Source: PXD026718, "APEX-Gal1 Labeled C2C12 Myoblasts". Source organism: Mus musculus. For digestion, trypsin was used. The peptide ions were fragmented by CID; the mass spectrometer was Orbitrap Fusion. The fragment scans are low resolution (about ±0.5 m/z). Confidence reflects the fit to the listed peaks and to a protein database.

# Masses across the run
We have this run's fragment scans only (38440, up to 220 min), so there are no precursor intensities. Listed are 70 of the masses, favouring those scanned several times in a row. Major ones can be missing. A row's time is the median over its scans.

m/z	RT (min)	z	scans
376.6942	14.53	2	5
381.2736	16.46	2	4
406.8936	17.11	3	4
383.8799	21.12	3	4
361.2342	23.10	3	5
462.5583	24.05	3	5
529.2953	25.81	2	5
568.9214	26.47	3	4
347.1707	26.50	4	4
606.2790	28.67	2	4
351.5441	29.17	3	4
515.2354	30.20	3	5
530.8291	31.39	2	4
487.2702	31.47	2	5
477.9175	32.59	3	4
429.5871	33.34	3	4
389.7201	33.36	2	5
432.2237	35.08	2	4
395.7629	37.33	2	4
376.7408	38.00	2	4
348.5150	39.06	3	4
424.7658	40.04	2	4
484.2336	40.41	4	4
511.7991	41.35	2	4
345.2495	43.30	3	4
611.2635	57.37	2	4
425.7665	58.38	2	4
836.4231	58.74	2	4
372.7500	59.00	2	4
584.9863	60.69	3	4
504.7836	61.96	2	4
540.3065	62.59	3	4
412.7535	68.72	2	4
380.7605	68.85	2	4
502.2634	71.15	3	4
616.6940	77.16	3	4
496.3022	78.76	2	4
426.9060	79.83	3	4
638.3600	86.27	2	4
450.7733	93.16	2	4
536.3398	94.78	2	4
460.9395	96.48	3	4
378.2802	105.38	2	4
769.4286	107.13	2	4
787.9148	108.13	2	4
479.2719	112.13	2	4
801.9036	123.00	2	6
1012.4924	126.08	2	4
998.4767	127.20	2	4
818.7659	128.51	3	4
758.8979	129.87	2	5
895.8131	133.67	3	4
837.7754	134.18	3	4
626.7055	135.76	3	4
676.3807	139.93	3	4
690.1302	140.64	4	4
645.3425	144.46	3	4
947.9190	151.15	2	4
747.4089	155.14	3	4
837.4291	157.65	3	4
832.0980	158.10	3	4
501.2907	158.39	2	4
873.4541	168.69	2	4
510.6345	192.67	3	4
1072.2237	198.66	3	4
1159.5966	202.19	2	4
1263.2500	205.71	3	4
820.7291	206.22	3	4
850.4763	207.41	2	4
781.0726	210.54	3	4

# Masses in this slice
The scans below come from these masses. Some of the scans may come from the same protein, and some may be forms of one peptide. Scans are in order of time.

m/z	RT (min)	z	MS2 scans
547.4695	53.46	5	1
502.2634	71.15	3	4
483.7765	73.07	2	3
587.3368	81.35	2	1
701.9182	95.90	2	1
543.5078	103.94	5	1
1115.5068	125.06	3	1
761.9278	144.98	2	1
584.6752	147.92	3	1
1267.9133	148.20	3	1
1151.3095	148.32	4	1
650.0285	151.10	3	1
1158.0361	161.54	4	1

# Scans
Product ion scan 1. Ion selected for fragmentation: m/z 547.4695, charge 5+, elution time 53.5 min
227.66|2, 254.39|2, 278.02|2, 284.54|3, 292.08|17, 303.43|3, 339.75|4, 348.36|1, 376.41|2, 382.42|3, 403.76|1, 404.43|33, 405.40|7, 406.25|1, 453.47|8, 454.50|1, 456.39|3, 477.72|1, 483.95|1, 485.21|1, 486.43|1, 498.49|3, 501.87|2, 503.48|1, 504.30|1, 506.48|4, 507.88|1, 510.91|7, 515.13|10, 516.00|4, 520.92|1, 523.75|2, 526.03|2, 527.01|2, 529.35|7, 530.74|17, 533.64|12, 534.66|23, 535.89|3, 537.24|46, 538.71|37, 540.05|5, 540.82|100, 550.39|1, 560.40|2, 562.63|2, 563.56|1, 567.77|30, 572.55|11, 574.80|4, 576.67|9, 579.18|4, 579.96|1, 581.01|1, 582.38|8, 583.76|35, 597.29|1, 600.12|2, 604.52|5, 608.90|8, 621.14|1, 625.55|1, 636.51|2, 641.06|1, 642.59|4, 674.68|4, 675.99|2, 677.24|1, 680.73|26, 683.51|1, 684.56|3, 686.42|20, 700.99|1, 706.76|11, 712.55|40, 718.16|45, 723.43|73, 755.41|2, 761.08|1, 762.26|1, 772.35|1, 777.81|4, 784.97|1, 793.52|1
Interpreted peaks: 303.43 is y2 | 404.43 is y3 | 405.40 is y3 13C | 540.82 is b3 | 567.77 is y4 | 680.73 is b18+++ | 723.43 is b19+++
Suggested sequence: (+229.16)-RPGAAEPSPDGTTGHTYNQYTQR, 85%

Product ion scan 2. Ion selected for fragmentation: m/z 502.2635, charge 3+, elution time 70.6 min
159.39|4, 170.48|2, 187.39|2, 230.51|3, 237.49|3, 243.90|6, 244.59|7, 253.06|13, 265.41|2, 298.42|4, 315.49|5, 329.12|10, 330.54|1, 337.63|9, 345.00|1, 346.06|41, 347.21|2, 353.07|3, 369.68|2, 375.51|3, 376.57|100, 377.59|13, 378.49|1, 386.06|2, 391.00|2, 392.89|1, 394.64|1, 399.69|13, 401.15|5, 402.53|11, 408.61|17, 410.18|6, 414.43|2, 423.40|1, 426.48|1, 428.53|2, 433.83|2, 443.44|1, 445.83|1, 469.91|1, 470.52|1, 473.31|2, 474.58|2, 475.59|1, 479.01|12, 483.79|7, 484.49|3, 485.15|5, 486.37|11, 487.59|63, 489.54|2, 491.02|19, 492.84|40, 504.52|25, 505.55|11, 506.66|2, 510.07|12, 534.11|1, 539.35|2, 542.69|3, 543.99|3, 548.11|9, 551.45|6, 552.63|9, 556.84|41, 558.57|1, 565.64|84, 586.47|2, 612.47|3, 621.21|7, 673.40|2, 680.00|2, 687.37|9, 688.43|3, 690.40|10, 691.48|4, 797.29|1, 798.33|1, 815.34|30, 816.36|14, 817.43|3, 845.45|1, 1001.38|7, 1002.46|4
Interpreted peaks: 159.39 is imm. W | 253.06 is y2++ | 346.06 is y3++ | 376.57 is y1 | 377.59 is y1 13C | 402.53 is b3 | 408.61 is b7++ or y8-H2O+++ | 474.58 is y5++ | 486.37 is y2-H2O | 504.52 is y2 | 505.55 is y2 13C | 552.63 is y7++ | 565.64 is b9++ | 621.21 is y8++ | 687.37 is b6 | 688.43 is b6 13C | 690.40 is y3 | 691.48 is y3 13C | 815.34 is b7 | 816.36 is b7 13C
Suggested sequence: TYHVGEQWQK(+229.16), 98%

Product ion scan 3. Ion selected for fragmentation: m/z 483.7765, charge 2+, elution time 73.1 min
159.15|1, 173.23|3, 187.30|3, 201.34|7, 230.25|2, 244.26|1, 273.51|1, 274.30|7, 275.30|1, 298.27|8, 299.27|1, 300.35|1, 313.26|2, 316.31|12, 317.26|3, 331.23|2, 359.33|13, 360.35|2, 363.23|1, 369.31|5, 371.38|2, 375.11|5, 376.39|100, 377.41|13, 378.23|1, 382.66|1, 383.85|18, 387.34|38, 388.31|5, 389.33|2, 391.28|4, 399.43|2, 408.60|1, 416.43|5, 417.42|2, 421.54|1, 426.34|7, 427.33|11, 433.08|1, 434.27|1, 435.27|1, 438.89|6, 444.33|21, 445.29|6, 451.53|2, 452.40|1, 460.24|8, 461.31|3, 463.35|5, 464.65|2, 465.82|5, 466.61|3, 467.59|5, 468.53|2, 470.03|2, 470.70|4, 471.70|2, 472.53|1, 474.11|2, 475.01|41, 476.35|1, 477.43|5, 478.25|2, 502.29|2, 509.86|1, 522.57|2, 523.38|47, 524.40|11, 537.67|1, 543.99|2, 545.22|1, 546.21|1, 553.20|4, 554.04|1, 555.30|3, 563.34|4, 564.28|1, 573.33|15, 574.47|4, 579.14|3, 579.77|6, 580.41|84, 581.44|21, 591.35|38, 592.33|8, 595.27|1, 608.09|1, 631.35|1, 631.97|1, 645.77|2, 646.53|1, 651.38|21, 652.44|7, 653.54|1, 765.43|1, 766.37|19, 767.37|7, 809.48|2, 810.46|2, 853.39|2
Interpreted peaks: 173.23 is a2 | 201.34 is b2 | 298.27 is b3-H2O | 316.31 is b3 | 359.33 is y1-NH3 or a4 | 369.31 is b4-H2O | 376.39 is y1 | 377.41 is y1 13C | 383.85 is y5++ | 387.34 is b4 | 388.31 is b4 13C | 426.34 is b5-H2O | 427.33 is y6++ | 444.33 is b5 | 445.29 is b5 13C | 475.01 is precursor-H2O++ | 523.38 is y2 | 524.40 is y2 13C | 573.33 is b6-H2O | 574.47 is b6-H2O 13C | 580.41 is y3 | 581.44 is y3 13C | 591.35 is b6 | 592.33 is b6 13C | 651.38 is y4 | 652.44 is y4 13C | 766.37 is y5 | 767.37 is y5 13C
Suggested sequence: LSDAGFK(+229.16), 99%

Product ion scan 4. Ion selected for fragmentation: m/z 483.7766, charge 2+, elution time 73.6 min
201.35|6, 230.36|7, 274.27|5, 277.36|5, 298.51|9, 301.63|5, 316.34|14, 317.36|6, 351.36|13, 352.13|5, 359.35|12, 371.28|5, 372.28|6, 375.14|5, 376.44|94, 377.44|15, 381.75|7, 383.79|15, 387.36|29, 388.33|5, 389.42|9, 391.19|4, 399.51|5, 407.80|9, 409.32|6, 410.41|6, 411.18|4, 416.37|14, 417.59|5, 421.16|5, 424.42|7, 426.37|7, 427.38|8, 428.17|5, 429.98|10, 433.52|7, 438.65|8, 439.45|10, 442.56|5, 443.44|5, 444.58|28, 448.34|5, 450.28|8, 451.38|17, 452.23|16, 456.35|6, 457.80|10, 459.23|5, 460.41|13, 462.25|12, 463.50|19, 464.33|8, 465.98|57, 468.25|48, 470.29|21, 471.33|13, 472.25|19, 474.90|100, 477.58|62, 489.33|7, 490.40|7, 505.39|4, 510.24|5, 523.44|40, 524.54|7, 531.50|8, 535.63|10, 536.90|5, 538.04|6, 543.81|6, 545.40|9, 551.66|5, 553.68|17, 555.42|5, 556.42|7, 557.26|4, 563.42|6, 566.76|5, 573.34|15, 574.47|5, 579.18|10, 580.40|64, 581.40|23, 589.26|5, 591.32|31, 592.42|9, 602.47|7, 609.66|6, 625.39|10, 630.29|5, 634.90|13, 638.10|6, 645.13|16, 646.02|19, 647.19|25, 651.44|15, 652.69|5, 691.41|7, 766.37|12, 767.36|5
The same precursor as scan 3. The peaks in common include scan 3's b4, b6, y1, y2, y3, y4, y5 and y5++.
Interpreted peaks: 201.35 is b2 | 316.34 is b3 | 359.35 is y1-NH3 or a4 | 376.44 is y1 | 377.44 is y1 13C | 383.79 is y5++ | 387.36 is b4 | 388.33 is b4 13C | 426.37 is b5-H2O | 474.90 is precursor-H2O++ | 523.44 is y2 | 524.54 is y2 13C | 573.34 is b6-H2O | 574.47 is b6-H2O 13C | 580.40 is y3 | 581.40 is y3 13C | 591.32 is b6 | 592.42 is b6 13C | 651.44 is y4 | 766.37 is y5 | 767.36 is y5 13C
Suggested sequence: LSDAGFK(+229.16), 98%

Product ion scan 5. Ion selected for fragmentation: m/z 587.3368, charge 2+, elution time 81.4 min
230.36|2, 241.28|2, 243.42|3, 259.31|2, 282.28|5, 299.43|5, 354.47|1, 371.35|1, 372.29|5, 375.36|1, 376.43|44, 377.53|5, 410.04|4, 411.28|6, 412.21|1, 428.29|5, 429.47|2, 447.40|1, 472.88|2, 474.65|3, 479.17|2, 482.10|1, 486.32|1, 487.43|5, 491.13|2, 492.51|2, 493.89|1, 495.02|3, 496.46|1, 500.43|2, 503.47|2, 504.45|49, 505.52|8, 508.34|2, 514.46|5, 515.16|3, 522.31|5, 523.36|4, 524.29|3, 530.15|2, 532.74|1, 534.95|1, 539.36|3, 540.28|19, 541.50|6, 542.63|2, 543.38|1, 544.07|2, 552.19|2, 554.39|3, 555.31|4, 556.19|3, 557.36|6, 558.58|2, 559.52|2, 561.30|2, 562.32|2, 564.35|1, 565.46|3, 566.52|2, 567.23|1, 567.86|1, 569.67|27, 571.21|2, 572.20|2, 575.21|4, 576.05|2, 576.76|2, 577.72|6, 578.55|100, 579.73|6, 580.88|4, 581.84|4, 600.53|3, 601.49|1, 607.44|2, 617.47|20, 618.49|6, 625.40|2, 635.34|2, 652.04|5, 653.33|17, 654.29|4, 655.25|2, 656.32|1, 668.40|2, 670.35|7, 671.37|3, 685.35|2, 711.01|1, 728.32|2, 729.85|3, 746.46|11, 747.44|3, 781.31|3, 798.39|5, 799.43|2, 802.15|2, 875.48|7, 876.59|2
Interpreted peaks: 282.28 is b3-NH3 | 376.43 is y1 | 377.53 is y1 13C | 411.28 is b4-NH3 | 412.21 is b4-NH3 13C | 428.29 is b4 | 504.45 is y2 | 505.52 is y2 13C | 539.36 is b5-H2O | 540.28 is b5-NH3 | 557.36 is b5 | 578.55 is precursor-H2O++ | 617.47 is y3 | 618.49 is y3 13C | 653.33 is b6-NH3 | 654.29 is b6-NH3 13C | 670.35 is b6 | 671.37 is b6 13C | 746.46 is y4 | 747.44 is y4 13C | 798.39 is b7 | 799.43 is b7 13C | 875.48 is y5 | 876.59 is y5 13C
Suggested sequence: QGLEELQK(+229.16), 99%

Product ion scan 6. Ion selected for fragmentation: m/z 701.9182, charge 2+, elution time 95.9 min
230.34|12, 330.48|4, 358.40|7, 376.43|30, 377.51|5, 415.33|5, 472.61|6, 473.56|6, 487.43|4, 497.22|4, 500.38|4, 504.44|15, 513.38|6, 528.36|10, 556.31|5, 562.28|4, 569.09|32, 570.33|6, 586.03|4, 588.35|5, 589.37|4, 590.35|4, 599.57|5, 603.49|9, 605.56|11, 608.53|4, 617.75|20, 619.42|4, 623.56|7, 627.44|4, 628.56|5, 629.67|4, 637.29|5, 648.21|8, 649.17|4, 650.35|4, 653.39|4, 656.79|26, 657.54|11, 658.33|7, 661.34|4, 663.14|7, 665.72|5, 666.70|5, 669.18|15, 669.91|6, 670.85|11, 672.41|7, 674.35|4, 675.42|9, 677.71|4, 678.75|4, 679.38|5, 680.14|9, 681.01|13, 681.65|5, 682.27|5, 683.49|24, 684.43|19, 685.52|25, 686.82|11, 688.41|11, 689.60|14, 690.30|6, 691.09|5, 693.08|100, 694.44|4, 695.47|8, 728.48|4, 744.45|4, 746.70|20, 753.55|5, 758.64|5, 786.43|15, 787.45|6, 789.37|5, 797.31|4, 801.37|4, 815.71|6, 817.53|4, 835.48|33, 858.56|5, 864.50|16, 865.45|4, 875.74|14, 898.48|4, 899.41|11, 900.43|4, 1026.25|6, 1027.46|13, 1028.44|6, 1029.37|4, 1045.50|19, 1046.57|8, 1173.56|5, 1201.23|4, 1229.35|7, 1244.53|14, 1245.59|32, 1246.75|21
Compared with scan 5, the neutral mass is about 229.16 Da heavier. Shared peaks include scan 5's y1, y2, y3, y4 and y5. Moved by the same mass: scan 5's b5 to 786.43, b6 to 899.41, b7 to 1027.46.
Interpreted peaks: 376.43 is y1 | 377.51 is y1 13C | 415.33 is b2 | 487.43 is y2-NH3 | 500.38 is a3 | 504.44 is y2 | 528.36 is b3 | 599.57 is y3-H2O | 617.75 is y3 | 693.08 is precursor-H2O++ | 728.48 is y4-H2O | 746.70 is y4 | 786.43 is b5 | 787.45 is b5 13C | 858.56 is y5-NH3 | 875.74 is y5 | 899.41 is b6 | 900.43 is b6 13C | 1027.46 is b7 | 1028.44 is b7 13C | 1045.50 is y7 | 1046.57 is y7 13C
Suggested sequence: (+229.16)-QGLEELQK(+229.16), 99%

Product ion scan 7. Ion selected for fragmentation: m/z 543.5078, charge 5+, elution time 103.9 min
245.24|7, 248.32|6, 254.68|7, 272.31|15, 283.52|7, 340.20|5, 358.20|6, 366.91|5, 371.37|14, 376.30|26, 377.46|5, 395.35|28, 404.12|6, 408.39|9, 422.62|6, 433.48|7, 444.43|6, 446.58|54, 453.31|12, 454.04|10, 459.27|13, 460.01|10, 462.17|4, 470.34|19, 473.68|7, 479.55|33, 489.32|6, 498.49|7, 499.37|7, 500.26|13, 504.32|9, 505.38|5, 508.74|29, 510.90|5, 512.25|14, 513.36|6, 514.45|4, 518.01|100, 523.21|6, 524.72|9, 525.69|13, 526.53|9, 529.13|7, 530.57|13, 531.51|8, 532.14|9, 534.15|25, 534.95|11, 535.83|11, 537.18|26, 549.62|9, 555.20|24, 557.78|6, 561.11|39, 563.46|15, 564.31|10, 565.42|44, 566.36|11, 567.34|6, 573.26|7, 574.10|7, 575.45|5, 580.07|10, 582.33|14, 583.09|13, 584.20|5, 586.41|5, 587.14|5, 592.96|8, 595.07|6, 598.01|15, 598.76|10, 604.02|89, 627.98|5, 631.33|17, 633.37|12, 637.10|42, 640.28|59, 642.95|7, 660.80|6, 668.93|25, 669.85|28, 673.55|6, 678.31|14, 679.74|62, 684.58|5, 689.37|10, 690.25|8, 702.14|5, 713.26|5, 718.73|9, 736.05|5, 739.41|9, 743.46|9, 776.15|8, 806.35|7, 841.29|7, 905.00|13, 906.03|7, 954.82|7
Interpreted peaks: 272.31 is y2 | 371.37 is y3 | 479.55 is b10+++ | 499.37 is b2 | 518.01 is y9++ or b11+++ | 561.11 is b12+++ | 563.46 is b7++ | 565.42 is y5 | 566.36 is y5 13C | 582.33 is y10++ | 604.02 is b13+++ | 637.10 is b14+++ | 640.28 is y11++ | 679.74 is b15+++ | 718.73 is b10++
Suggested sequence: (+229.16)-LRPRPYLPNVDEEVQIGHVPR, 99%

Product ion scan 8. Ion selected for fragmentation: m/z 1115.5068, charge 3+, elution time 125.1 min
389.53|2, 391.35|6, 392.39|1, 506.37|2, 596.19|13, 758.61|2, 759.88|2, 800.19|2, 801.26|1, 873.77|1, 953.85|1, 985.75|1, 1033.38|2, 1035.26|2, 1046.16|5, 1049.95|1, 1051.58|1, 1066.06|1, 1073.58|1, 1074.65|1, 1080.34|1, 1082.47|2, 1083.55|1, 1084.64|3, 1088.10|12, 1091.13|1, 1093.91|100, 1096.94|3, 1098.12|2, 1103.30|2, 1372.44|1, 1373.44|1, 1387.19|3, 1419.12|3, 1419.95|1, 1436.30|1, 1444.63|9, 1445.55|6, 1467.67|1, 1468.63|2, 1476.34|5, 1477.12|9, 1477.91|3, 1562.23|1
Interpreted peaks: 391.35 is y3 | 392.39 is y3 13C | 506.37 is y4 | 596.19 is y10++ | 1419.12 is b22++ | 1476.34 is b23++
Suggested sequence: (+229.16)-TNTNVNC(+57.02)PIEC(+57.02)FM(+15.99)PLDVQADRDDSRE via the M+3 peak, 85%

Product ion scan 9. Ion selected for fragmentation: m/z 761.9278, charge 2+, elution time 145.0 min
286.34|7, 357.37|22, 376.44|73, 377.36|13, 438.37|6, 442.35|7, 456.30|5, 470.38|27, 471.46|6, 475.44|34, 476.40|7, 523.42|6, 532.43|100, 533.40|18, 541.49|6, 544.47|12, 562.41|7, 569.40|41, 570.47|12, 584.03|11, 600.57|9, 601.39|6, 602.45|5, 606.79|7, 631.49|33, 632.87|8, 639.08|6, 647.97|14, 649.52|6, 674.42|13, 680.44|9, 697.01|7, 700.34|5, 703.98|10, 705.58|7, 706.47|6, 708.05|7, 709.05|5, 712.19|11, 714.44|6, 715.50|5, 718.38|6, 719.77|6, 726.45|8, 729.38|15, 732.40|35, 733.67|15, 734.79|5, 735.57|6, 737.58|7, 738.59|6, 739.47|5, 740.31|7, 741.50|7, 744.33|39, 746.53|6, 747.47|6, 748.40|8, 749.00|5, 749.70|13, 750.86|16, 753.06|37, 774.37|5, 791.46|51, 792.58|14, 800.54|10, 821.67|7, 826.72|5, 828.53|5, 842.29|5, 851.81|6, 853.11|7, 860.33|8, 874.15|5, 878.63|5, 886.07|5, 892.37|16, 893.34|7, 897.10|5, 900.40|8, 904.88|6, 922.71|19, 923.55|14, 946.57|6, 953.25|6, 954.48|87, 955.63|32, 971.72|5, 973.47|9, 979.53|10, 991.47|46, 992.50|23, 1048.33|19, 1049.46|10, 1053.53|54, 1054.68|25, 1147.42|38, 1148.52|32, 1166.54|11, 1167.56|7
Interpreted peaks: 286.34 is b3 | 357.37 is b4 | 376.44 is y1 | 377.36 is y1 13C | 442.35 is a5 | 470.38 is b5 | 471.46 is b5 13C | 475.44 is y2 | 476.40 is y2 13C | 532.43 is y3 | 533.40 is y3 13C | 569.40 is b6 | 570.47 is b6 13C | 584.03 is y8++ | 631.49 is y4 | 647.97 is y10++ | 714.44 is b7-H2O | 732.40 is b7 | 753.06 is precursor-H2O++ | 791.46 is y5 | 792.58 is y5 13C | 892.37 is b8 | 893.34 is b8 13C | 954.48 is y6 | 955.63 is y6 13C | 973.47 is b9-H2O | 991.47 is b9 | 992.50 is b9 13C | 1048.33 is b10 | 1049.46 is b10 13C | 1053.53 is y7 | 1054.68 is y7 13C | 1147.42 is b11 | 1148.52 is b11 13C | 1166.54 is y8 | 1167.56 is y8 13C
Suggested sequence: DLGAIVYC(+57.02)VGVK(+229.16), 99%

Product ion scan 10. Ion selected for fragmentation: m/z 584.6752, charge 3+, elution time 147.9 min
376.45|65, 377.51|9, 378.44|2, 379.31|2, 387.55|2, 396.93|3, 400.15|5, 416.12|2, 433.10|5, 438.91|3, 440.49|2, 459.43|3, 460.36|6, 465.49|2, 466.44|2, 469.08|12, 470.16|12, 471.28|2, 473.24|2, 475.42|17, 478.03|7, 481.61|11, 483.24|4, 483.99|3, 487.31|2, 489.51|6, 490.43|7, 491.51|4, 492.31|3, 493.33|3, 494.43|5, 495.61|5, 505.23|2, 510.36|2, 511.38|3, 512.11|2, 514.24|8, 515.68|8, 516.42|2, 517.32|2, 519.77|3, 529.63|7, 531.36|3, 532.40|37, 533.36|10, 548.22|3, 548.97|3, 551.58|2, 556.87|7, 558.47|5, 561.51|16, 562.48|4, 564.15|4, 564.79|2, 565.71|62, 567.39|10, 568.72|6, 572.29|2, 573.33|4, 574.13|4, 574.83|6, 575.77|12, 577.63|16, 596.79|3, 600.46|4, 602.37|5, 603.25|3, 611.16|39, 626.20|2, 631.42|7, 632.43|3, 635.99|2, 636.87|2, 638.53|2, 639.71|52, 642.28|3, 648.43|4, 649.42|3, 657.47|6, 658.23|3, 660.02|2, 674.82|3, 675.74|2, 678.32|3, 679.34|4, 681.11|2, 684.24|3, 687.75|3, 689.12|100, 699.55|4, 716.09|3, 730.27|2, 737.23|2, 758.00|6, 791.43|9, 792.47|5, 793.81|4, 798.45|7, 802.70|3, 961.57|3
Against scan 9, this peptide measures about 229.16 Da heavier. Recurring here: scan 9's y1, y2, y3, y4 and y5. Moved by the same mass: that scan's b6 to 798.45, b7 to 961.57.
Interpreted peaks: 376.45 is y1 | 377.51 is y1 13C | 475.42 is y2 | 481.61 is b7++ | 514.24 is y3-H2O | 532.40 is y3 | 533.36 is y3 13C | 561.51 is b8++ | 611.16 is b9++ | 631.42 is y4 | 632.43 is y4 13C | 639.71 is b10++ | 689.12 is b11++ | 791.43 is y5 | 792.47 is y5 13C | 798.45 is b6 | 961.57 is b7
Suggested sequence: (+229.16)-DLGAIVYC(+57.02)VGVK(+229.16), 99%

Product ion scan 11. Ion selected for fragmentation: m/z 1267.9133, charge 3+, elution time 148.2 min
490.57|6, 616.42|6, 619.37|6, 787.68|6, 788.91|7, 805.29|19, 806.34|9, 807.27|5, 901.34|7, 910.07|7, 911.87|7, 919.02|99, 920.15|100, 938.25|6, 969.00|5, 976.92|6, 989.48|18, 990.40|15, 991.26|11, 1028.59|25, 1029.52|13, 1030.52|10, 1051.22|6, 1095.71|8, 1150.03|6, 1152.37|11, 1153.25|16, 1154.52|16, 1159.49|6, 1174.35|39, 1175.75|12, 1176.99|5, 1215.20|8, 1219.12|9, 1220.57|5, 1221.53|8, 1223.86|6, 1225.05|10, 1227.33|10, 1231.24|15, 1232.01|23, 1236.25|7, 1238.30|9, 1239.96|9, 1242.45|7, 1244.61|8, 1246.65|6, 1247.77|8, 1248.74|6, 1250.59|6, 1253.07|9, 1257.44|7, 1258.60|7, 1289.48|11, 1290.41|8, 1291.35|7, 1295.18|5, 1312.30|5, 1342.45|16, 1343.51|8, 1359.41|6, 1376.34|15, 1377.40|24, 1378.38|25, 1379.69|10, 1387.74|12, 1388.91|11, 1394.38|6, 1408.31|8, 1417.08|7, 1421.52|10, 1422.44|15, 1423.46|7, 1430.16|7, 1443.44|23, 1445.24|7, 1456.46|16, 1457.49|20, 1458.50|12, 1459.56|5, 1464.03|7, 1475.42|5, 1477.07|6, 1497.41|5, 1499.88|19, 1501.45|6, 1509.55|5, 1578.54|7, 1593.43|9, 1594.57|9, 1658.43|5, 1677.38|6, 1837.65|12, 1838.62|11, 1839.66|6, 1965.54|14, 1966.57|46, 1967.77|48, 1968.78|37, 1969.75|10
Interpreted peaks: 788.91 is y13++ | 805.29 is y6 | 806.34 is y6 13C | 901.34 is y7-NH3 | 919.02 is y15++ | 989.48 is y8 | 990.40 is y8 13C | 1028.59 is b8 | 1029.52 is b8 13C | 1152.37 is y9 | 1231.24 is y20++ | 1289.48 is y10 | 1290.41 is y10 13C | 1359.41 is y11-NH3 | 1376.34 is y11 | 1387.74 is y23++ | 1456.46 is b12 | 1457.49 is y12-H2O | 1458.50 is y12-H2O 13C | 1475.42 is y12 | 1593.43 is y27++ | 1658.43 is y28++ | 1965.54 is b16
Suggested sequence: (+229.16)-AVSEGLNQPTDDSC(+57.02)FDPYTVSHYAIGEEWER, 99%

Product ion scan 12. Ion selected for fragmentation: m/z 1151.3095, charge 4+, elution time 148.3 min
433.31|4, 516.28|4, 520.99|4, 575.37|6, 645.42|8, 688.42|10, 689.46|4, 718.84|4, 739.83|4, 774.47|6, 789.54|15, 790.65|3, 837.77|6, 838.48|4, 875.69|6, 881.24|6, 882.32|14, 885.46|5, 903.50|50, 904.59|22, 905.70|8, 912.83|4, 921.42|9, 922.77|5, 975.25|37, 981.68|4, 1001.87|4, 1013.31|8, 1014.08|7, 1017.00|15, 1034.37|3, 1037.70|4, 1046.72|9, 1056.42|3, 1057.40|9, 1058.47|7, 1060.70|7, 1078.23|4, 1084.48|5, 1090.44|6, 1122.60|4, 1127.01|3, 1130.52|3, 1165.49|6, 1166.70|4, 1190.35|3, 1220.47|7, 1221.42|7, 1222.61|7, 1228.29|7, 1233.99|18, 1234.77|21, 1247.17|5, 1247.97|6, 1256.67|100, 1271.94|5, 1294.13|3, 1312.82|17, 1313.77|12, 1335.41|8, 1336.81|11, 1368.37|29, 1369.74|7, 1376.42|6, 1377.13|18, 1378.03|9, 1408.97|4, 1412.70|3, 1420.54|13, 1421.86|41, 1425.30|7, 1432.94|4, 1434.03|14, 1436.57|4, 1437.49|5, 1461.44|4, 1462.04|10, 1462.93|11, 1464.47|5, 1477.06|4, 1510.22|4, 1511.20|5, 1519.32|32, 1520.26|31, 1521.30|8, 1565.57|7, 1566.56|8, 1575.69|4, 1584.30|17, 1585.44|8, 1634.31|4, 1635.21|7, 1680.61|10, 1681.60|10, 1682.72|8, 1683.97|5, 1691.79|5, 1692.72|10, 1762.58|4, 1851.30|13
Interpreted peaks: 516.28 is y4 | 575.37 is b3 | 645.42 is y5 | 688.42 is b4 | 689.46 is b4 13C | 774.47 is y6 | 789.54 is b5 | 790.65 is b5 13C | 885.46 is b6-H2O | 903.50 is b6 | 904.59 is b6 13C | 921.42 is y7 | 975.25 is y26+++ | 1034.37 is y8 | 1057.40 is b8 | 1058.47 is b8 13C | 1165.49 is y9 | 1233.99 is y33+++ | 1256.67 is y22++ | 1368.37 is y24-H2O++ | 1377.13 is y24++ | 1420.54 is b24++ | 1434.03 is y25++ | 1462.04 is y26++ | 1519.32 is y27++ | 1634.31 is y29++ | 1691.79 is y30++
Suggested sequence: (+229.16)-TPFITNPGYDTENGIQLPGTTHQQPSVGQQ(+0.98)MIFEEHGFR, 10%; else (+229.16)-TPFITNPGYDTENGIQLPGTTHQQPSVGQ(+0.98)QMIFEEHGFR, 5%; else (+229.16)-TPFITNPGYDTEN(+0.98)GIQLPGTTHQQPSVGQQMIFEEHGFR, 5%; else (+229.16)-TPFITNPGYDTENGIQLPGTTHQ(+0.98)QPSVGQQMIFEEHGFR, 5%

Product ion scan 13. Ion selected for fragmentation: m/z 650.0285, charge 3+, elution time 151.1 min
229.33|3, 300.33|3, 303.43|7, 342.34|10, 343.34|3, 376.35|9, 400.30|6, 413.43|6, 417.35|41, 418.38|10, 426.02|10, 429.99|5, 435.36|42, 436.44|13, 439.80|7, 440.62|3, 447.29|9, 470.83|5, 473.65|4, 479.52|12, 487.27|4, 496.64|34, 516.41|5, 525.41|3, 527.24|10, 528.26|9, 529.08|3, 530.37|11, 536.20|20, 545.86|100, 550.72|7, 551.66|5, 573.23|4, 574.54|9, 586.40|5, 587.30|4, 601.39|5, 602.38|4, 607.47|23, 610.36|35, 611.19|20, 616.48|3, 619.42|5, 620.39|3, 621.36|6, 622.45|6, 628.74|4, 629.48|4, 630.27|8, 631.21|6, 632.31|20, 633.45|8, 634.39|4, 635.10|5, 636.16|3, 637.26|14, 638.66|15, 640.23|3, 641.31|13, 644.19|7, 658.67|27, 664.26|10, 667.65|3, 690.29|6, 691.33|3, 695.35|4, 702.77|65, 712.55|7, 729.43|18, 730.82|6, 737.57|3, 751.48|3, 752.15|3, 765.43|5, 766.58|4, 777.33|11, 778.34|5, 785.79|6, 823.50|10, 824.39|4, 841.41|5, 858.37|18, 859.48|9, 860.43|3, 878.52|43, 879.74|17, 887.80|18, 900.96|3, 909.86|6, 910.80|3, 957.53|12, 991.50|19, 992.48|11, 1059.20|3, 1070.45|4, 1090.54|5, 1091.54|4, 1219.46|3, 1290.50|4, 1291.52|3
Interpreted peaks: 417.35 is y3 | 418.38 is y3 13C | 429.99 is y7++ | 479.52 is y8++ | 496.64 is b7++ | 536.20 is y9++ | 545.86 is b8++ | 610.36 is b9++ | 632.31 is b4-H2O | 633.45 is b4-H2O 13C | 702.77 is b11++ | 729.43 is y6 | 765.43 is b5 | 823.50 is b13++ | 858.37 is y7 | 859.48 is y7 13C | 878.52 is b6 | 887.80 is b14++ | 957.53 is y8 | 991.50 is b7 | 992.48 is b7 13C | 1090.54 is b8 | 1091.54 is b8 13C
Suggested sequence: (+229.16)-GVTYN(+0.98)IIVEALQNQR, 95%

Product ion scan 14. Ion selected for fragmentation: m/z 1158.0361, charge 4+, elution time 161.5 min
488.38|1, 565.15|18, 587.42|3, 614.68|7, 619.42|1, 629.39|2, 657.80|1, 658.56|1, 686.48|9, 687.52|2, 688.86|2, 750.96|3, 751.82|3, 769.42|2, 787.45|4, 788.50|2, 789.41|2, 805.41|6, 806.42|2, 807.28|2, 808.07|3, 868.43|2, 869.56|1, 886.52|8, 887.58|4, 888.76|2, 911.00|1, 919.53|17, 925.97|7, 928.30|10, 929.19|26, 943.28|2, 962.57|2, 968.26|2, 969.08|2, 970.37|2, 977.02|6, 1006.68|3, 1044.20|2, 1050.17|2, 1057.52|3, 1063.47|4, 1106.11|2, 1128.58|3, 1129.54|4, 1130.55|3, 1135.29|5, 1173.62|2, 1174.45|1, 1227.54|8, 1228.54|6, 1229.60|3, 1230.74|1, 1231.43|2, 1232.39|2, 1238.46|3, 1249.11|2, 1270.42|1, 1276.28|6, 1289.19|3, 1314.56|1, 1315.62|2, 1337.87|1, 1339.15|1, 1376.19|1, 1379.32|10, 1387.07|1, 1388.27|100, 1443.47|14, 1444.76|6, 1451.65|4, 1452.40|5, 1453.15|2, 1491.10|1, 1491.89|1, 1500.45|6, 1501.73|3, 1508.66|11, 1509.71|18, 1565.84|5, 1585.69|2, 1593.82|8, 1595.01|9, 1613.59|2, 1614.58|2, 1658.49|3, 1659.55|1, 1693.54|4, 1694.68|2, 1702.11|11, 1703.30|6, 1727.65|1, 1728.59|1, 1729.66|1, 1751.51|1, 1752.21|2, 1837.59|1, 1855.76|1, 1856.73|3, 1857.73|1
Relative to scan 11, the neutral mass is about 827.40 Da heavier. Shared peaks include scan 11's y6, y27++ and y28++.
Interpreted peaks: 565.15 is b9++ | 587.42 is b3 | 686.48 is b4 | 687.52 is b4 13C | 688.86 is y11++ | 769.42 is b5-H2O | 787.45 is b5 | 788.50 is b5 13C | 805.41 is y6 | 806.42 is y6 13C | 868.43 is b6-H2O | 869.56 is b6-H2O 13C | 886.52 is b6 | 887.58 is b6 13C | 928.30 is b16++ | 1050.17 is y17++ | 1057.52 is b8 | 1128.58 is b9 | 1173.62 is y19++ | 1227.54 is b10 | 1228.54 is b10 13C | 1443.47 is b12 or y24-NH3++ | 1451.65 is y24++ | 1508.66 is y25++ | 1593.82 is y27++ | 1658.49 is y28++ | 1702.11 is y29++
Suggested sequence: (+229.16)-EEVVTVGNAVSEGLNQPTDDSC(+57.02)FDPYTVSHYAIGEEWER, 99%

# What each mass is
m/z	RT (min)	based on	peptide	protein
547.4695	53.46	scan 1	(+229.16)-RPGAAEPSPDGTTGHTYNQYTQR	Fn1
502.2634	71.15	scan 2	TYHVGEQWQK(+229.16)	Fn1
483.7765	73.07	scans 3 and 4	LSDAGFK(+229.16)	Fn1
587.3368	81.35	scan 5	QGLEELQK(+229.16)	Antxr1
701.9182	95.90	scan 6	(+229.16)-QGLEELQK(+229.16)	Antxr1
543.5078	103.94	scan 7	(+229.16)-LRPRPYLPNVDEEVQIGHVPR	Fn1
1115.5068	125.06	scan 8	(+229.16)-TNTNVNC(+57.02)PIEC(+57.02)FM(+15.99)PLDVQADRDDSRE via the M+3 peak	Fn1
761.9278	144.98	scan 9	DLGAIVYC(+57.02)VGVK(+229.16)	Antxr1
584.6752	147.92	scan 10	(+229.16)-DLGAIVYC(+57.02)VGVK(+229.16)	Antxr1
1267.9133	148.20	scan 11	(+229.16)-AVSEGLNQPTDDSC(+57.02)FDPYTVSHYAIGEEWER	Fn1
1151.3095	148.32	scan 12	(+229.16)-TPFITNPGYDTENGIQLPGTTHQQPSVGQQ(+0.98)MIFEEHGFR (only a guess)	Fn1, if the peptide is right
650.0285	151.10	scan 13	(+229.16)-GVTYN(+0.98)IIVEALQNQR	Fn1
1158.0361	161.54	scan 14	(+229.16)-EEVVTVGNAVSEGLNQPTDDSC(+57.02)FDPYTVSHYAIGEEWER	Fn1

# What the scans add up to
- Scans 1, 2, 3, 4, 7, 8, 11, 13 and 14: 8 peptides of Fibronectin (Fn1, P11276). These scans cover residues 2161-2181, 2255-2269, 2275-2320, 2391-2400, 2425-2447 and 2452-2477 of its 2477 residues. Scan 12 may belong here too.
- Scans 5, 6, 9 and 10: 2 peptides of Anthrax toxin receptor 1 (Antxr1, Q9CZ52). These scans cover residues 102-109 and 168-179 of its 562 residues.